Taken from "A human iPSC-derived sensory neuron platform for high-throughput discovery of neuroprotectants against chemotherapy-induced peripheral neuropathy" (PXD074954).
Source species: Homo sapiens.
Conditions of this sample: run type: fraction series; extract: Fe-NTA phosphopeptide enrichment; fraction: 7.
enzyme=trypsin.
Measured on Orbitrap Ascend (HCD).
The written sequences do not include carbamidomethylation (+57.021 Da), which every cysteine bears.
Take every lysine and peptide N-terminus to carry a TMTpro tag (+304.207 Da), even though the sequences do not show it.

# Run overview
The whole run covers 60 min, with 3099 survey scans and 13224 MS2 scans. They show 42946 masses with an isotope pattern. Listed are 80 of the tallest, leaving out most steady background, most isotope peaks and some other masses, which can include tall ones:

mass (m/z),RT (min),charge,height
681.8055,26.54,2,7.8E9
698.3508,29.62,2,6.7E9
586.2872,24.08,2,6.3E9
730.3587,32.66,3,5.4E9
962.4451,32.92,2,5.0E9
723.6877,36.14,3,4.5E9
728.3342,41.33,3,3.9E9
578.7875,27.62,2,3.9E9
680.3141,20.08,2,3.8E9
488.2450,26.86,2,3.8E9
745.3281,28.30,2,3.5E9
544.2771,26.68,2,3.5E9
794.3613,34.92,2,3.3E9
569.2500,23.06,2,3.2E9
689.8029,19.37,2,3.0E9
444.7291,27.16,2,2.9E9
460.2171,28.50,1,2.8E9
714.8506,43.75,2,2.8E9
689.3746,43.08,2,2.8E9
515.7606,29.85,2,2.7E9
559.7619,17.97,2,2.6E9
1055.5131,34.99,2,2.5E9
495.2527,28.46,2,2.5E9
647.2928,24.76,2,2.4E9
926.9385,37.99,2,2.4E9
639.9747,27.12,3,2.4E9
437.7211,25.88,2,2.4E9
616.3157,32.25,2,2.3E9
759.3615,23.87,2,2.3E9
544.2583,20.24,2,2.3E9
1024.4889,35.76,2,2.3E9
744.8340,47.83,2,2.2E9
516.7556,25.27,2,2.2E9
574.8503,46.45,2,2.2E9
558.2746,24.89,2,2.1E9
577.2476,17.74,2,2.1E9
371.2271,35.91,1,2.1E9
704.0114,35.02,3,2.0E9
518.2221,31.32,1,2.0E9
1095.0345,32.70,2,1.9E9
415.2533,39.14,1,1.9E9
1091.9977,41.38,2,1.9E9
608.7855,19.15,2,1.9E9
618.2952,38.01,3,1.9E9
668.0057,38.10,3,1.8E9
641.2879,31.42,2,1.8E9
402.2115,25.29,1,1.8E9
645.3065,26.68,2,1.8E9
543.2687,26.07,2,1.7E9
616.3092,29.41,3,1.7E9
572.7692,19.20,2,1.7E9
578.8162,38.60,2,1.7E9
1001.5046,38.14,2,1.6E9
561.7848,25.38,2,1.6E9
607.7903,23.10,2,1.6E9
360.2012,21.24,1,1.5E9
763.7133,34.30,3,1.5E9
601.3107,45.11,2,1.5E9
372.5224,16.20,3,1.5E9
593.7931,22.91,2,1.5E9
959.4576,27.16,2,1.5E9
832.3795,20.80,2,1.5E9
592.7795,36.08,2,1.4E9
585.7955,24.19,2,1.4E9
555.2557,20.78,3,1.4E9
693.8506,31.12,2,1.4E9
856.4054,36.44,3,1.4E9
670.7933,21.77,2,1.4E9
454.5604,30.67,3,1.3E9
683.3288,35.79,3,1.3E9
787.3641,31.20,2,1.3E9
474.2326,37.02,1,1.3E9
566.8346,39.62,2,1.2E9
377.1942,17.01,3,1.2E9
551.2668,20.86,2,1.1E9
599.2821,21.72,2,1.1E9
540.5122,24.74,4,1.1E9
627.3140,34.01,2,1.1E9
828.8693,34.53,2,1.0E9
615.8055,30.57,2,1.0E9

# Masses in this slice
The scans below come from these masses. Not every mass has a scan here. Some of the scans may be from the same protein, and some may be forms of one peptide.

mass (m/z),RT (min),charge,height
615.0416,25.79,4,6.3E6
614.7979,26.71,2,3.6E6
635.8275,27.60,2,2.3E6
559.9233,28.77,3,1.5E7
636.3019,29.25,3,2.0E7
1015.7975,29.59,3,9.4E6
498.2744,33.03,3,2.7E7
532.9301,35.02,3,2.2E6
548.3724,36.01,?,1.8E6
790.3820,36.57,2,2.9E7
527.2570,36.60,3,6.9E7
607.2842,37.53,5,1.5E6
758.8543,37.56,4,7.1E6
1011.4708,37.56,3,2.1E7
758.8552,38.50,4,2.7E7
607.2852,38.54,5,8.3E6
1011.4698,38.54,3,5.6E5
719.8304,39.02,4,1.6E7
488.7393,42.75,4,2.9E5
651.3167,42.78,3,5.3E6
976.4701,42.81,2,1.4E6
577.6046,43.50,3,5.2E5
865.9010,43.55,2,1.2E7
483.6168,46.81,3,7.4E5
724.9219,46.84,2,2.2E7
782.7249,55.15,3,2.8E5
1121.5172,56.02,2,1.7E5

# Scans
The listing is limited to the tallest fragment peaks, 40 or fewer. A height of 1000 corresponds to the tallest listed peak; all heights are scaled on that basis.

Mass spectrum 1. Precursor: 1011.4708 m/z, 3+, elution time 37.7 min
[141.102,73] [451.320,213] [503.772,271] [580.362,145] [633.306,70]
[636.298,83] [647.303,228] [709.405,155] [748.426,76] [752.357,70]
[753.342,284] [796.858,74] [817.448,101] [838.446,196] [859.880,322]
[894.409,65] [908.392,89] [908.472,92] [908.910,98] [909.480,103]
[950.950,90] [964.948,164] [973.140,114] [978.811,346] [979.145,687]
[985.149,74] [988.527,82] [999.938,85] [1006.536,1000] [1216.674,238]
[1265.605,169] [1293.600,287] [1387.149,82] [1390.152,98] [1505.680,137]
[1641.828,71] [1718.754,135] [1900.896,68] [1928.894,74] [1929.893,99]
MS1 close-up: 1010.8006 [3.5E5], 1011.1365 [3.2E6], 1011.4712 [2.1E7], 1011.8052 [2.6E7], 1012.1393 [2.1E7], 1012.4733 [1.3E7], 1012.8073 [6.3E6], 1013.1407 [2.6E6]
Interpretation: RSEACPCQPDSGS[+79.9663]PLPAEEEK
Chance of being right: 98%
Peak assignments: y6 at 1006.536, precursor-H3PO4(3+)+i at 979.145, precursor-H3PO4(3+) at 978.811, b13-H3PO4(2+) at 859.880, b8 at 1293.600, b10(2+) at 753.342, y6(2+) at 503.772, y8 at 1216.674, b8(2+) at 647.303, y1 at 451.320, y4 at 838.446, a8 at 1265.605, b15-H3PO4(2+) at 964.948, y3 at 709.405, y2 at 580.362, b10 at 1505.680, b13-H3PO4 at 1718.754, y5 at 909.480, b15-H3PO4+i at 1929.893, y6-H2O at 988.527, b4 at 748.426, b11(2+) at 796.858, b15-H3PO4 at 1928.894, y13-H3PO4 at 1641.828

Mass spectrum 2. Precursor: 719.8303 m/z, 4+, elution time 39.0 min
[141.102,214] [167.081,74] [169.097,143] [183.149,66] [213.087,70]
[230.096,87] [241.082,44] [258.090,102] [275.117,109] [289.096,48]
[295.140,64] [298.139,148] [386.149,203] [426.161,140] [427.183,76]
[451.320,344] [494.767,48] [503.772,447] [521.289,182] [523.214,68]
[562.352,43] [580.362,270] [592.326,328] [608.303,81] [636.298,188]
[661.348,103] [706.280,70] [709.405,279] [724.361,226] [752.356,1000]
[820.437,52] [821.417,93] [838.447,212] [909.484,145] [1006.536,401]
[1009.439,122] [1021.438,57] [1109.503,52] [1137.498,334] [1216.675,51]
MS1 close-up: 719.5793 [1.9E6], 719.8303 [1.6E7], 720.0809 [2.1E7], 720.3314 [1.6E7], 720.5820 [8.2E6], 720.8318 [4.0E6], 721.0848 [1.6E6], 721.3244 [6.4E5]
Compared with scan 1, the neutral mass is about 156.10 Da lighter. Recurring here: scan 1's y1, y2, y3, y4, y5, y6, y6(2+) and y8. Shifted by that mass: that scan's b4 to 592.326 (b3 here), b8 to 1137.498 (b7 here).
Interpretation: SEACPCQPDSGS[+79.9663]PLPAEEEK
Chance of being right: 75%
Also possible: SEACPCQPDS[+79.9663]GSPLPAEEEK (25%)
The fragments leave the site open.
Peak assignments (first sequence): b4 at 752.356, y6(2+) at 503.772, y6 at 1006.536, y1 at 451.320, b7 at 1137.498, b3 at 592.326, y3 at 709.405, y2 at 580.362, a4 at 724.361, PA-CO internal at 141.102, y4 at 838.447, PCQ internal at 386.149, b2 at 521.289, PAE internal at 298.139, y5 at 909.484, PA internal at 169.097, b6 at 1009.439, CP internal at 258.090, y4-NH3 at 821.417, CP-CO internal at 230.096, PAEE internal at 427.183, PD internal at 213.087, y4-H2O at 820.437, a7 at 1109.503, y8 at 1216.675, CQ internal at 289.096, y6-H2O(2+) at 494.767, y2-H2O at 562.352

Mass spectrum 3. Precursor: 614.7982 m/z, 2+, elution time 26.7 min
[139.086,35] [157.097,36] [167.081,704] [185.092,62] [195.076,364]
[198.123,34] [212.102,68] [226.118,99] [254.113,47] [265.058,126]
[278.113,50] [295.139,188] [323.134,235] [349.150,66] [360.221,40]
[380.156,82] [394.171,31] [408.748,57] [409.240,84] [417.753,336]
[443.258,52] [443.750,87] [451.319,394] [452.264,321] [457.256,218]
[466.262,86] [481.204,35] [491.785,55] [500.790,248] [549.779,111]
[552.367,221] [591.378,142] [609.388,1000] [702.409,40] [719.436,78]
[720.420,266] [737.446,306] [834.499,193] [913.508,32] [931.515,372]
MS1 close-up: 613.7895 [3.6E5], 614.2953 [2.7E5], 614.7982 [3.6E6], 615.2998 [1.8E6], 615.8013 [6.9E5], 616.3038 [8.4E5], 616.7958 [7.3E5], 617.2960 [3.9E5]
Interpretation: no confident match

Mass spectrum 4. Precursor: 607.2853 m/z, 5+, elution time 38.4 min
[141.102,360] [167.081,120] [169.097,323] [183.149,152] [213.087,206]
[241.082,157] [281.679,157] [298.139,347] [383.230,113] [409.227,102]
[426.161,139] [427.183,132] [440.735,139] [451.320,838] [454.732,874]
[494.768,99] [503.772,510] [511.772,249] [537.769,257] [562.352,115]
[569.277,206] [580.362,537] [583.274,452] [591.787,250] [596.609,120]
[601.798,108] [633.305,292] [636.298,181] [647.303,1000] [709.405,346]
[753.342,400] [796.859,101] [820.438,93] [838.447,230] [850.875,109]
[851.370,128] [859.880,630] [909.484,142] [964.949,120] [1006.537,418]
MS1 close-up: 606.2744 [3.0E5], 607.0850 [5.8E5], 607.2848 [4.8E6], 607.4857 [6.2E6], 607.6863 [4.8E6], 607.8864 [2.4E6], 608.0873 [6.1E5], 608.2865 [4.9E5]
The same neutral mass as scan 1, in a different charge state. Recurring here: scan 1's b11(2+), y1, y2, y3, y4, y5, y6 and y6(2+).
Interpretation: RSEACPCQPDSGS[+79.9663]PLPAEEEK
Chance of being right: 98%
Peak assignments: b8(2+) at 647.303, b5(2+) at 454.732, y1 at 451.320, b13-H3PO4(2+) at 859.880, y2 at 580.362, y6(2+) at 503.772, b7(2+) at 583.274, y6 at 1006.537, b10(2+) at 753.342, PA-CO internal at 141.102, PAE internal at 298.139, y3 at 709.405, PA internal at 169.097, y4 at 838.447, PD internal at 213.087, y2-H2O(2+) at 281.679, y5 at 909.484, PAEE internal at 427.183, b15-H3PO4(2+) at 964.949, y2-H2O at 562.352, b11(2+) at 796.859, y6-H2O(2+) at 494.768, y4-H2O at 820.438

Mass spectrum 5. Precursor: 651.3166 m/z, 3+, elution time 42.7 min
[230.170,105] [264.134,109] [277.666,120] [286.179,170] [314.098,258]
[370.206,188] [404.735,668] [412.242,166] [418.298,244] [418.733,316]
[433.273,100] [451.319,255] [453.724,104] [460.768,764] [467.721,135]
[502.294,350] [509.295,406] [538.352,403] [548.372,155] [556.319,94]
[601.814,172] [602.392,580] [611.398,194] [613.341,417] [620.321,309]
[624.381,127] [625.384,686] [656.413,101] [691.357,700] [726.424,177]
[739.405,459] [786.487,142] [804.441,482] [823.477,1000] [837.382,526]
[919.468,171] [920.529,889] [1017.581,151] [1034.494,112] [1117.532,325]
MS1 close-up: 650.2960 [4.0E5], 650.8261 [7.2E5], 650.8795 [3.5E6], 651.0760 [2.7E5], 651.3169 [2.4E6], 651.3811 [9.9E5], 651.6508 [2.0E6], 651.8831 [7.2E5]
Interpretation: QS[+79.9663]PAS[+79.9663]PPPLGGGAPVR
Chance of being right: 99%
Peak assignments: y9 at 823.477, y10 at 920.529, y10(2+) at 460.768, b5-H3PO4 at 837.382, y7 at 613.341, y11(2+) at 509.295, b2-H3PO4 at 502.294, y8 at 726.424, y9(2+) at 412.242, y11 at 1017.581, b1 at 433.273, y6 at 556.319

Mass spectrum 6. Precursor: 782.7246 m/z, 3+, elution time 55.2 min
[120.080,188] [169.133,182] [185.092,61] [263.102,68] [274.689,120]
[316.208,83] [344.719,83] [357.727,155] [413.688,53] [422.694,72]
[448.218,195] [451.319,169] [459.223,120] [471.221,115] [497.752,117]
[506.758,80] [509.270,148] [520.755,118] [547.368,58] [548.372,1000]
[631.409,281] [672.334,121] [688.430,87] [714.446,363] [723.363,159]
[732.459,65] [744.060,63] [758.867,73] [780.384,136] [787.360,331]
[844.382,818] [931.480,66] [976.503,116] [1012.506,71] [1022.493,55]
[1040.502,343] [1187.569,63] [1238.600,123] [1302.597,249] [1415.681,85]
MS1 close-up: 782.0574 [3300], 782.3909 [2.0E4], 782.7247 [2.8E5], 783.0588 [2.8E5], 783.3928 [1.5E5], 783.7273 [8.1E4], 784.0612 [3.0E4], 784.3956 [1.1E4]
Interpretation: GM[+15.9949]YDGPVFDLTTT[+79.9663]PK
Chance of being right: 99%
Peak assignments: y2 at 548.372, b5 at 844.382, b7 at 1040.502, b4 at 787.360, y3-H3PO4 at 631.409, b9 at 1302.597, F immonium at 120.080, y1 at 451.319, b4-CH4SO at 723.363, b2 at 509.270, b5-CH4SO at 780.384, b9-CH4SO at 1238.600, b3 at 672.334, y2(2+) at 274.689, PVFD internal at 459.223, b7-CH4SO at 976.503, b10 at 1415.681, y3-H3PO4(2+) at 316.208, a7 at 1012.506, FD internal at 263.102, y5 at 931.480, y4-H3PO4 at 732.459, b8 at 1187.569, b7-H2O at 1022.493

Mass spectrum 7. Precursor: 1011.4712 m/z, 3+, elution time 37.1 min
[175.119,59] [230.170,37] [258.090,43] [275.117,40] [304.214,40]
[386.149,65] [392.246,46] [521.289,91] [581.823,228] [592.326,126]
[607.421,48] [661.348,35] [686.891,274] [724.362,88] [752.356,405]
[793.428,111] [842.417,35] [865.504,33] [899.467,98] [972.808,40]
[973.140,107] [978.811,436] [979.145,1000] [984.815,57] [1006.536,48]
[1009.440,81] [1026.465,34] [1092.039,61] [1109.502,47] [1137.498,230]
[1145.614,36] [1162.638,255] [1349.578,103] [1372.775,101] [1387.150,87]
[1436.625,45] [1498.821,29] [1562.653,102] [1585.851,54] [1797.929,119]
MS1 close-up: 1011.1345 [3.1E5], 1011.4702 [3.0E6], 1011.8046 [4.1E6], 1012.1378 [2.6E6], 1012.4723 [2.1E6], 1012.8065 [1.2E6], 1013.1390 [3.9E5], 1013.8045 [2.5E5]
Interpretation: SEACPCQPDSGS[+79.9663]PLPAEEEKR
Chance of being right: 95%
Peak assignments: precursor-H3PO4(3+)+i at 979.145, precursor-H3PO4(3+) at 978.811, b4 at 752.356, y9(2+) at 686.891, y7 at 1162.638, b7 at 1137.498, y7(2+) at 581.823, b3 at 592.326, y14-H3PO4 at 1797.929, y12-H3PO4(2+) at 793.428, b9 at 1349.578, b12-H3PO4 at 1562.653, y9 at 1372.775, y14-H3PO4(2+) at 899.467, b2 at 521.289, a4 at 724.362, b6 at 1009.440, PCQ internal at 386.149, y17-H3PO4(2+) at 1092.039, y1 at 175.119, y12-H3PO4 at 1585.851, y2 at 607.421, a7 at 1109.502, b1 at 392.246, CP internal at 258.090, y2(2+) at 304.214, y7-NH3 at 1145.614, y12(2+) at 842.417, y4 at 865.504, y11-H3PO4 at 1498.821

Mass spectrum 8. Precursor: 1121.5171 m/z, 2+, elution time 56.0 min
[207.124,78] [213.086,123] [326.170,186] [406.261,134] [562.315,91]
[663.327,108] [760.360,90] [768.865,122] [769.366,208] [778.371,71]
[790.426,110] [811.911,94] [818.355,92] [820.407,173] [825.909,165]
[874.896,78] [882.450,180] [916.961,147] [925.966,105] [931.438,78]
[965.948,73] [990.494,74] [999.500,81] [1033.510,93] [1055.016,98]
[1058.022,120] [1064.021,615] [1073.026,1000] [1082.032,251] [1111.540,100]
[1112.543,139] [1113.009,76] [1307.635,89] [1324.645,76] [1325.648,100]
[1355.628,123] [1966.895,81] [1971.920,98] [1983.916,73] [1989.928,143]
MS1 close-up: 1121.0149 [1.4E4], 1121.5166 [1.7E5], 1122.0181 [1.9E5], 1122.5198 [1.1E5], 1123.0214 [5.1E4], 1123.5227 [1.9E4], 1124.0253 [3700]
Interpretation: TSS[+79.9663]LDNEGPHPDLLSFE
Chance of being right: 60%
Also possible: TS[+79.9663]SLDNEGPHPDLLSFE (30%)
The fragments leave the site open.
Peak assignments (first sequence): b12-H3PO4(2+)+i at 769.366, y7 at 820.407, b1 at 406.261, b12-H3PO4(2+) at 768.865, b5-H3PO4 at 790.426, y10 at 1111.540, b10-H3PO4+i at 1325.648, b7-H3PO4 at 1033.510, b3-H3PO4 at 562.315, precursor-NH3(2+) at 1113.009, b10-H3PO4 at 1324.645, b15-NH3(2+) at 965.948

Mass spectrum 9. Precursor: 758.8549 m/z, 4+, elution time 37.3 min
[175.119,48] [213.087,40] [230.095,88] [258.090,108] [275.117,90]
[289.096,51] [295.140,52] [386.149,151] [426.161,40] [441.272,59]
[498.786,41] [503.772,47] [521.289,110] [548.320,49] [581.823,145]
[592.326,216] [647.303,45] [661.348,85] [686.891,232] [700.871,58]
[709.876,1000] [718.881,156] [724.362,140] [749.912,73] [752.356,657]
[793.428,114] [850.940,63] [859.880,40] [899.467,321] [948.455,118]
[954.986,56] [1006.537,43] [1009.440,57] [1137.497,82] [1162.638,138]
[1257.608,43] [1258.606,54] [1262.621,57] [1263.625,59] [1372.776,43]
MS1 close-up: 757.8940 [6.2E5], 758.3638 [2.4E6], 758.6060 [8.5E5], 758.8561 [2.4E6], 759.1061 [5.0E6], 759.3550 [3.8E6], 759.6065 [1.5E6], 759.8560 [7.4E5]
The same neutral mass as scan 7, in a different charge state and at about the same time. Recurring here: that scan's b4, b6, b7, y1, y7, y7(2+), y9 and y9(2+).
Interpretation: SEACPCQPDSGS[+79.9663]PLPAEEEKR
Chance of being right: 95%
Peak assignments: b4 at 752.356, y14-H3PO4(2+) at 899.467, y9(2+) at 686.891, b3 at 592.326, PCQ internal at 386.149, y7(2+) at 581.823, a4 at 724.362, y7 at 1162.638, y14(2+) at 948.455, y12-H3PO4(2+) at 793.428, b2 at 521.289, CP internal at 258.090, CP-CO internal at 230.095, b7 at 1137.497, y11-H3PO4(2+) at 749.912, y13-H3PO4(2+) at 850.940, b6 at 1009.440, CQ internal at 289.096, y1 at 175.119, y9 at 1372.776, PD internal at 213.087

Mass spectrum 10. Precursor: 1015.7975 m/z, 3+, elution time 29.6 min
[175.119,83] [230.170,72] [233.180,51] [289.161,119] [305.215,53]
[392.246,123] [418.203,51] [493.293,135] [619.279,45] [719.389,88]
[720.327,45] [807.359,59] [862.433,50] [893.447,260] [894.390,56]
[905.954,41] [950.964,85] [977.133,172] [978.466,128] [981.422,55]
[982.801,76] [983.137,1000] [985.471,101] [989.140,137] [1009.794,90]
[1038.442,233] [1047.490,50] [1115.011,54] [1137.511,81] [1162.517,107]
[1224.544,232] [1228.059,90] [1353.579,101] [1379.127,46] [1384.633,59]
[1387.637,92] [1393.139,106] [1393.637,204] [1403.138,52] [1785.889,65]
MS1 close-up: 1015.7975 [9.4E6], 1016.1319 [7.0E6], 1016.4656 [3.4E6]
Interpretation: STPESGDS[+79.9663]DKESVGSSSTSNEGGR
Chance of being right: 99%
Peak assignments: precursor-H3PO4(3+) at 983.137, y15(2+) at 893.447, y11 at 1038.442, y13 at 1224.544, b2 at 493.293, b7 at 978.466, b1 at 392.246, y3 at 289.161, b9-H3PO4 at 1162.517, y17-H3PO4(2+) at 985.471, y14 at 1353.579, precursor-H2O(3+) at 1009.794, y22-H3PO4(2+) at 1228.059, b4 at 719.389, y16(2+) at 950.964, y1 at 175.119, y12 at 1137.511, y15 at 1785.889, y8 at 807.359, y9 at 894.390, y10 at 981.422, y20-H3PO4(2+) at 1115.011, whole tag at 305.215, y4 at 418.203, b8-H3PO4 at 1047.490, b11-H3PO4(2+) at 862.433, y6 at 619.279, y7 at 720.327, b12-H3PO4(2+) at 905.954

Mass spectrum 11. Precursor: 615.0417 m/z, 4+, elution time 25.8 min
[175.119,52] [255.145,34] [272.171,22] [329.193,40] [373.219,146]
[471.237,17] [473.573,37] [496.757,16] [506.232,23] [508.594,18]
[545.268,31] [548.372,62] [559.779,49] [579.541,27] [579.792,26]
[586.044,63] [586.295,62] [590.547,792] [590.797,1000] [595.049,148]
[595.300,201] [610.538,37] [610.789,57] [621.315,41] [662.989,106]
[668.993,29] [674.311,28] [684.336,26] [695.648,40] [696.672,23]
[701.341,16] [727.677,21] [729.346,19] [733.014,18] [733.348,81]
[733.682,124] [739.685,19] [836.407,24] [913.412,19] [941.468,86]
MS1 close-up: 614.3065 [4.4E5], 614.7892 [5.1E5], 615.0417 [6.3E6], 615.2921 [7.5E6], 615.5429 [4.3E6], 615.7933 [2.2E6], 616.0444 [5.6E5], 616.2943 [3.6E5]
Interpretation: SGQGSDRGS[+79.9663]GSRPGIEGDTPR
Chance of being right: 90%
Peak assignments: precursor-H3PO4(4+)+i at 590.797, precursor-H3PO4(4+) at 590.547, y3 at 373.219, y9 at 941.468, precursor-NH3(4+) at 610.789, y1 at 175.119, b9-H3PO4(2+) at 559.779, y12(2+) at 621.315, b18(3+) at 695.648, precursor-H2O(4+) at 610.538, y2-NH3 at 255.145, y5 at 545.268, y6 at 674.311, y14-H3PO4(2+) at 684.336, b6 at 836.407, b12(3+) at 506.232, y2 at 272.171, y9(2+) at 471.237, b7(2+) at 496.757

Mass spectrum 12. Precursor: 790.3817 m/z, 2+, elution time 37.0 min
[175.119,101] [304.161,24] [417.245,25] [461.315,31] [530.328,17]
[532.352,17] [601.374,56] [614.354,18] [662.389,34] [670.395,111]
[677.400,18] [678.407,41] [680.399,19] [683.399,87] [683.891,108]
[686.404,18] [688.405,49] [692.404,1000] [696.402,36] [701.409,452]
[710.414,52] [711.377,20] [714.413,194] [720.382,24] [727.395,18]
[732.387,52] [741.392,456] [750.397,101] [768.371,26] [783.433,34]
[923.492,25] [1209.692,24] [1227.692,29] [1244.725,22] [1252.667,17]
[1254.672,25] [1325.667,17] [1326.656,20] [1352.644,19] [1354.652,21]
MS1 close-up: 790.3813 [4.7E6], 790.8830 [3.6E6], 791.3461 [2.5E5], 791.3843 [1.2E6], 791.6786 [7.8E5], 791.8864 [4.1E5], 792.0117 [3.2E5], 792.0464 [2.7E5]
Interpretation: RAS[+79.9663]S[+79.9663]PSLIER
Chance of being right: 95%
Peak assignments: precursor-H3PO4(2+) at 741.392, y6 at 714.413, y1 at 175.119, b3-H3PO4 at 601.374, y6-H2O at 696.402, y7-H3PO4 at 783.433, b1 at 461.315, b4-H3PO4 at 768.371, y3 at 417.245, y2 at 304.161, y4 at 530.328, b2 at 532.352

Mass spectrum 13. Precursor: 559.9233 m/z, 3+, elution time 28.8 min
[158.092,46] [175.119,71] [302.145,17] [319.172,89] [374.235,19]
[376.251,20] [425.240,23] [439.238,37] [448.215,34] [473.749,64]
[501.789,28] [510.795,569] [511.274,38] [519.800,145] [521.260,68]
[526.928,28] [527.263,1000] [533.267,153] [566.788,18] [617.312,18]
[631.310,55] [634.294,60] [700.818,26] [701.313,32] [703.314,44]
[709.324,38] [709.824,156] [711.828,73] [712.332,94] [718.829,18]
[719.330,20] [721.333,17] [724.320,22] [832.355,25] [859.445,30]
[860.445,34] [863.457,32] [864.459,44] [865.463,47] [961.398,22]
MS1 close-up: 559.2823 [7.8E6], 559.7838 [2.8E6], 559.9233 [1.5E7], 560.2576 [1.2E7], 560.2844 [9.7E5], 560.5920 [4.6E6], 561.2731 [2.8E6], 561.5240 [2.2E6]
Interpretation: ASREES[+79.9663]WESGR
Chance of being right: 98%
Peak assignments: precursor-H3PO4(3+) at 527.263, y3 at 319.172, y1 at 175.119, b6-H3PO4(2+) at 473.749, y5 at 634.294, b8-H3PO4(2+) at 631.310, y1-NH3 at 158.092, y6-H3PO4 at 703.314, b5(2+) at 439.238, y4 at 448.215, b5-NH3 at 860.445, y7-H3PO4 at 832.355, y8-H3PO4 at 961.398, b1 at 376.251, b7-H3PO4(2+) at 566.788, y3-NH3 at 302.145

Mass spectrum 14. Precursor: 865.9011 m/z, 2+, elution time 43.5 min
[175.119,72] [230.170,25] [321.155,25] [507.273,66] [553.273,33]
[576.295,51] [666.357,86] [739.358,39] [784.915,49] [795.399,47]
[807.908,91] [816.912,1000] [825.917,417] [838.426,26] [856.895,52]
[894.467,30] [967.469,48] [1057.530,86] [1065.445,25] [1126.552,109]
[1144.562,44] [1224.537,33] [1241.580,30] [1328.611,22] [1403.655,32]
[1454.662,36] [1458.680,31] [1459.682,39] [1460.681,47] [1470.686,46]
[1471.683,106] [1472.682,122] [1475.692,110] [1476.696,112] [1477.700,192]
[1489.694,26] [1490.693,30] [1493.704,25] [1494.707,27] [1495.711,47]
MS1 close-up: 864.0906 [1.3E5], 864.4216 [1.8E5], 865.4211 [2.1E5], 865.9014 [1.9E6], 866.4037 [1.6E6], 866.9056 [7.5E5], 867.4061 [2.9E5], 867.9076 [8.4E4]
Interpretation: SDS[+79.9663]YVELSQYR
Chance of being right: 98%
Peak assignments: precursor-H3PO4(2+) at 816.912, y9-H3PO4 at 1126.552, y8 at 1057.530, y5 at 666.357, y1 at 175.119, b2 at 507.273, precursor-H2O(2+) at 856.895, b3-H3PO4 at 576.295, b6-H3PO4 at 967.469, y6 at 795.399, b4-H3PO4 at 739.358, y9 at 1224.537, y4 at 553.273, y10-H3PO4 at 1241.580, y7 at 894.467, b5-H3PO4 at 838.426, b6 at 1065.445, y2-NH3 at 321.155

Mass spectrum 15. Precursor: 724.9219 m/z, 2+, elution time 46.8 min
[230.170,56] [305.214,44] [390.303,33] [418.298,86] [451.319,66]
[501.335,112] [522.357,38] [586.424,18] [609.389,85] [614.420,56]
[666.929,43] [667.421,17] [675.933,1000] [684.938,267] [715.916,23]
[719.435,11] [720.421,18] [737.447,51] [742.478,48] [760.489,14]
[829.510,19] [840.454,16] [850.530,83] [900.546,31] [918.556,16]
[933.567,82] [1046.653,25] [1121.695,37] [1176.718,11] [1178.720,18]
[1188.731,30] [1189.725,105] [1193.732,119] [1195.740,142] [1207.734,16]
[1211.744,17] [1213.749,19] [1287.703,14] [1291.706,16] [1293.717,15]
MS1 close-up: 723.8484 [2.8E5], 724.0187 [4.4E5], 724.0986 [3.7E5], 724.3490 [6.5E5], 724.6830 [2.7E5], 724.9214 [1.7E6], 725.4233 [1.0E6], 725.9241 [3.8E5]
Interpretation: LT[+79.9663]LQSAK
Chance of being right: 99%
Peak assignments: precursor-H3PO4(2+) at 675.933, b2-H3PO4 at 501.335, b1 at 418.298, y3 at 609.389, y5 at 850.530, y6-H3PO4 at 933.567, y1 at 451.319, b3-H3PO4 at 614.420, y4 at 737.447, b4-H3PO4 at 742.478, whole tag at 305.214, y2 at 522.357, a1 at 390.303, b6-H3PO4 at 900.546, precursor-H2O(2+) at 715.916, b5-H3PO4 at 829.510, y4-NH3 at 720.421, b4 at 840.454, y4-H2O at 719.435

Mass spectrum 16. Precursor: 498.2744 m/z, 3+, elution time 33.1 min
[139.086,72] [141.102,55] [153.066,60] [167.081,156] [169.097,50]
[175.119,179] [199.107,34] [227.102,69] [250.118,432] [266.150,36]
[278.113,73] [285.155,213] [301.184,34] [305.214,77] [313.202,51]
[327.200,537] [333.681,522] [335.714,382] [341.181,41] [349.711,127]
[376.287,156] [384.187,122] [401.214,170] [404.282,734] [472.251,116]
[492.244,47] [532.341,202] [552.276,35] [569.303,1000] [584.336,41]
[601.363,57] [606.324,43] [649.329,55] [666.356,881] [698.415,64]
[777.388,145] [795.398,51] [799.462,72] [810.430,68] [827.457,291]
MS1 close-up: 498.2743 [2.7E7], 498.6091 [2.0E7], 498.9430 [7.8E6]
Interpretation: VQS[-18.0106]PEPPAPER
Chance of being right: 90%
Peak assignments: y5 at 569.303, y6 at 666.356, b1 at 404.282, y6(2+) at 333.681, b5 at 827.457, y5(2+) at 285.155, b2 at 532.341, y1 at 175.119, y3 at 401.214, S[-18.0106]P internal at 167.081, a1 at 376.287, y7-H2O at 777.388, y3-NH3 at 384.187, y4 at 472.251, whole tag at 305.214, S[-18.0106]P-CO internal at 139.086, a5 at 799.462, PE internal at 227.102, b5-NH3 at 810.430, b4 at 698.415, b3 at 601.363, y6-NH3 at 649.329, PA-CO internal at 141.102, y7 at 795.398, PA internal at 169.097, PEPPA internal at 492.244, b3-NH3 at 584.336, PPA internal at 266.150, y5-NH3 at 552.276, PE-CO internal at 199.107

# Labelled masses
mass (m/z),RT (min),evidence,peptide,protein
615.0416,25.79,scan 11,SGQGSDRGS[+79.9663]GSRPGIEGDTPR,DPYSL3
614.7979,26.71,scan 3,unknown,-
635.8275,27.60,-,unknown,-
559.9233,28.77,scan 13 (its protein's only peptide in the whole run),ASREES[+79.9663]WESGR,LUC7L (rests on one peptide)
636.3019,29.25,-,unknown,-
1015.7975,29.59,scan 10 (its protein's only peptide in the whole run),STPESGDS[+79.9663]DKESVGSSSTSNEGGR,OTUD7B (rests on one peptide)
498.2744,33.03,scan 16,VQS[-18.0106]PEPPAPER,SCRIB
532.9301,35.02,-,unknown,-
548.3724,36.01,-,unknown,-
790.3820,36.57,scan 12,RAS[+79.9663]S[+79.9663]PSLIER,C1orf226
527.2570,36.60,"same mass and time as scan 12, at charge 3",RAS[+79.9663]S[+79.9663]PSLIER,C1orf226
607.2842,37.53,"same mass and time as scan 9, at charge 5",SEACPCQPDSGS[+79.9663]PLPAEEEKR,SCRIB
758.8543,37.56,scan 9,SEACPCQPDSGS[+79.9663]PLPAEEEKR,SCRIB
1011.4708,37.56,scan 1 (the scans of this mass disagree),RSEACPCQPDSGS[+79.9663]PLPAEEEK,SCRIB
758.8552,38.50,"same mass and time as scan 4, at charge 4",RSEACPCQPDSGS[+79.9663]PLPAEEEK,SCRIB
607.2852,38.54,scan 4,RSEACPCQPDSGS[+79.9663]PLPAEEEK,SCRIB
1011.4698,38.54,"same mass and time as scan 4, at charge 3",RSEACPCQPDSGS[+79.9663]PLPAEEEK,SCRIB
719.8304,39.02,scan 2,SEACPCQPDSGS[+79.9663]PLPAEEEK (site uncertain),SCRIB
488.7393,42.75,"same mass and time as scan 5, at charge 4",QS[+79.9663]PAS[+79.9663]PPPLGGGAPVR,SCRIB
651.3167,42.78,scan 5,QS[+79.9663]PAS[+79.9663]PPPLGGGAPVR,SCRIB
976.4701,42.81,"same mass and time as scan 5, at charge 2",QS[+79.9663]PAS[+79.9663]PPPLGGGAPVR,SCRIB
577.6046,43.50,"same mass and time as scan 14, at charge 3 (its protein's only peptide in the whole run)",SDS[+79.9663]YVELSQYR,NCBP2 (rests on one peptide)
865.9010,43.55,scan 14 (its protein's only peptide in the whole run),SDS[+79.9663]YVELSQYR,NCBP2 (rests on one peptide)
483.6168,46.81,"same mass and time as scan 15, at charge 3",LT[+79.9663]LQSAK,NF2
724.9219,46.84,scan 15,LT[+79.9663]LQSAK,NF2
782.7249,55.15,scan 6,GM[+15.9949]YDGPVFDLTTT[+79.9663]PK,DPYSL3 (or a close relative)
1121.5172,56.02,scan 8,TSS[+79.9663]LDNEGPHPDLLSFE (site uncertain),C1orf226

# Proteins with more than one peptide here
- Scans 1, 2, 4, 5, 7, 9 and 16: 5 peptides of Protein scribble homolog (SCRIB, Q14160). These scans cover residues 492-513, 1444-1459 and 1473-1483 of its 1655 residues.
- Scans 6 and 11: 2 peptides of Isoform LCRMP-4 of Dihydropyrimidinase-related protein 3 (DPYSL3, Q14195-2). These scans cover residues 67-87 and 611-625 of its 684 residues. 1 of the peptides could also come from a close relative.
- Scans 8 and 12: 2 peptides of Uncharacterized protein C1orf226 (C1orf226, A1L170). These scans cover residues 220-229 and 256-272 of its 272 residues.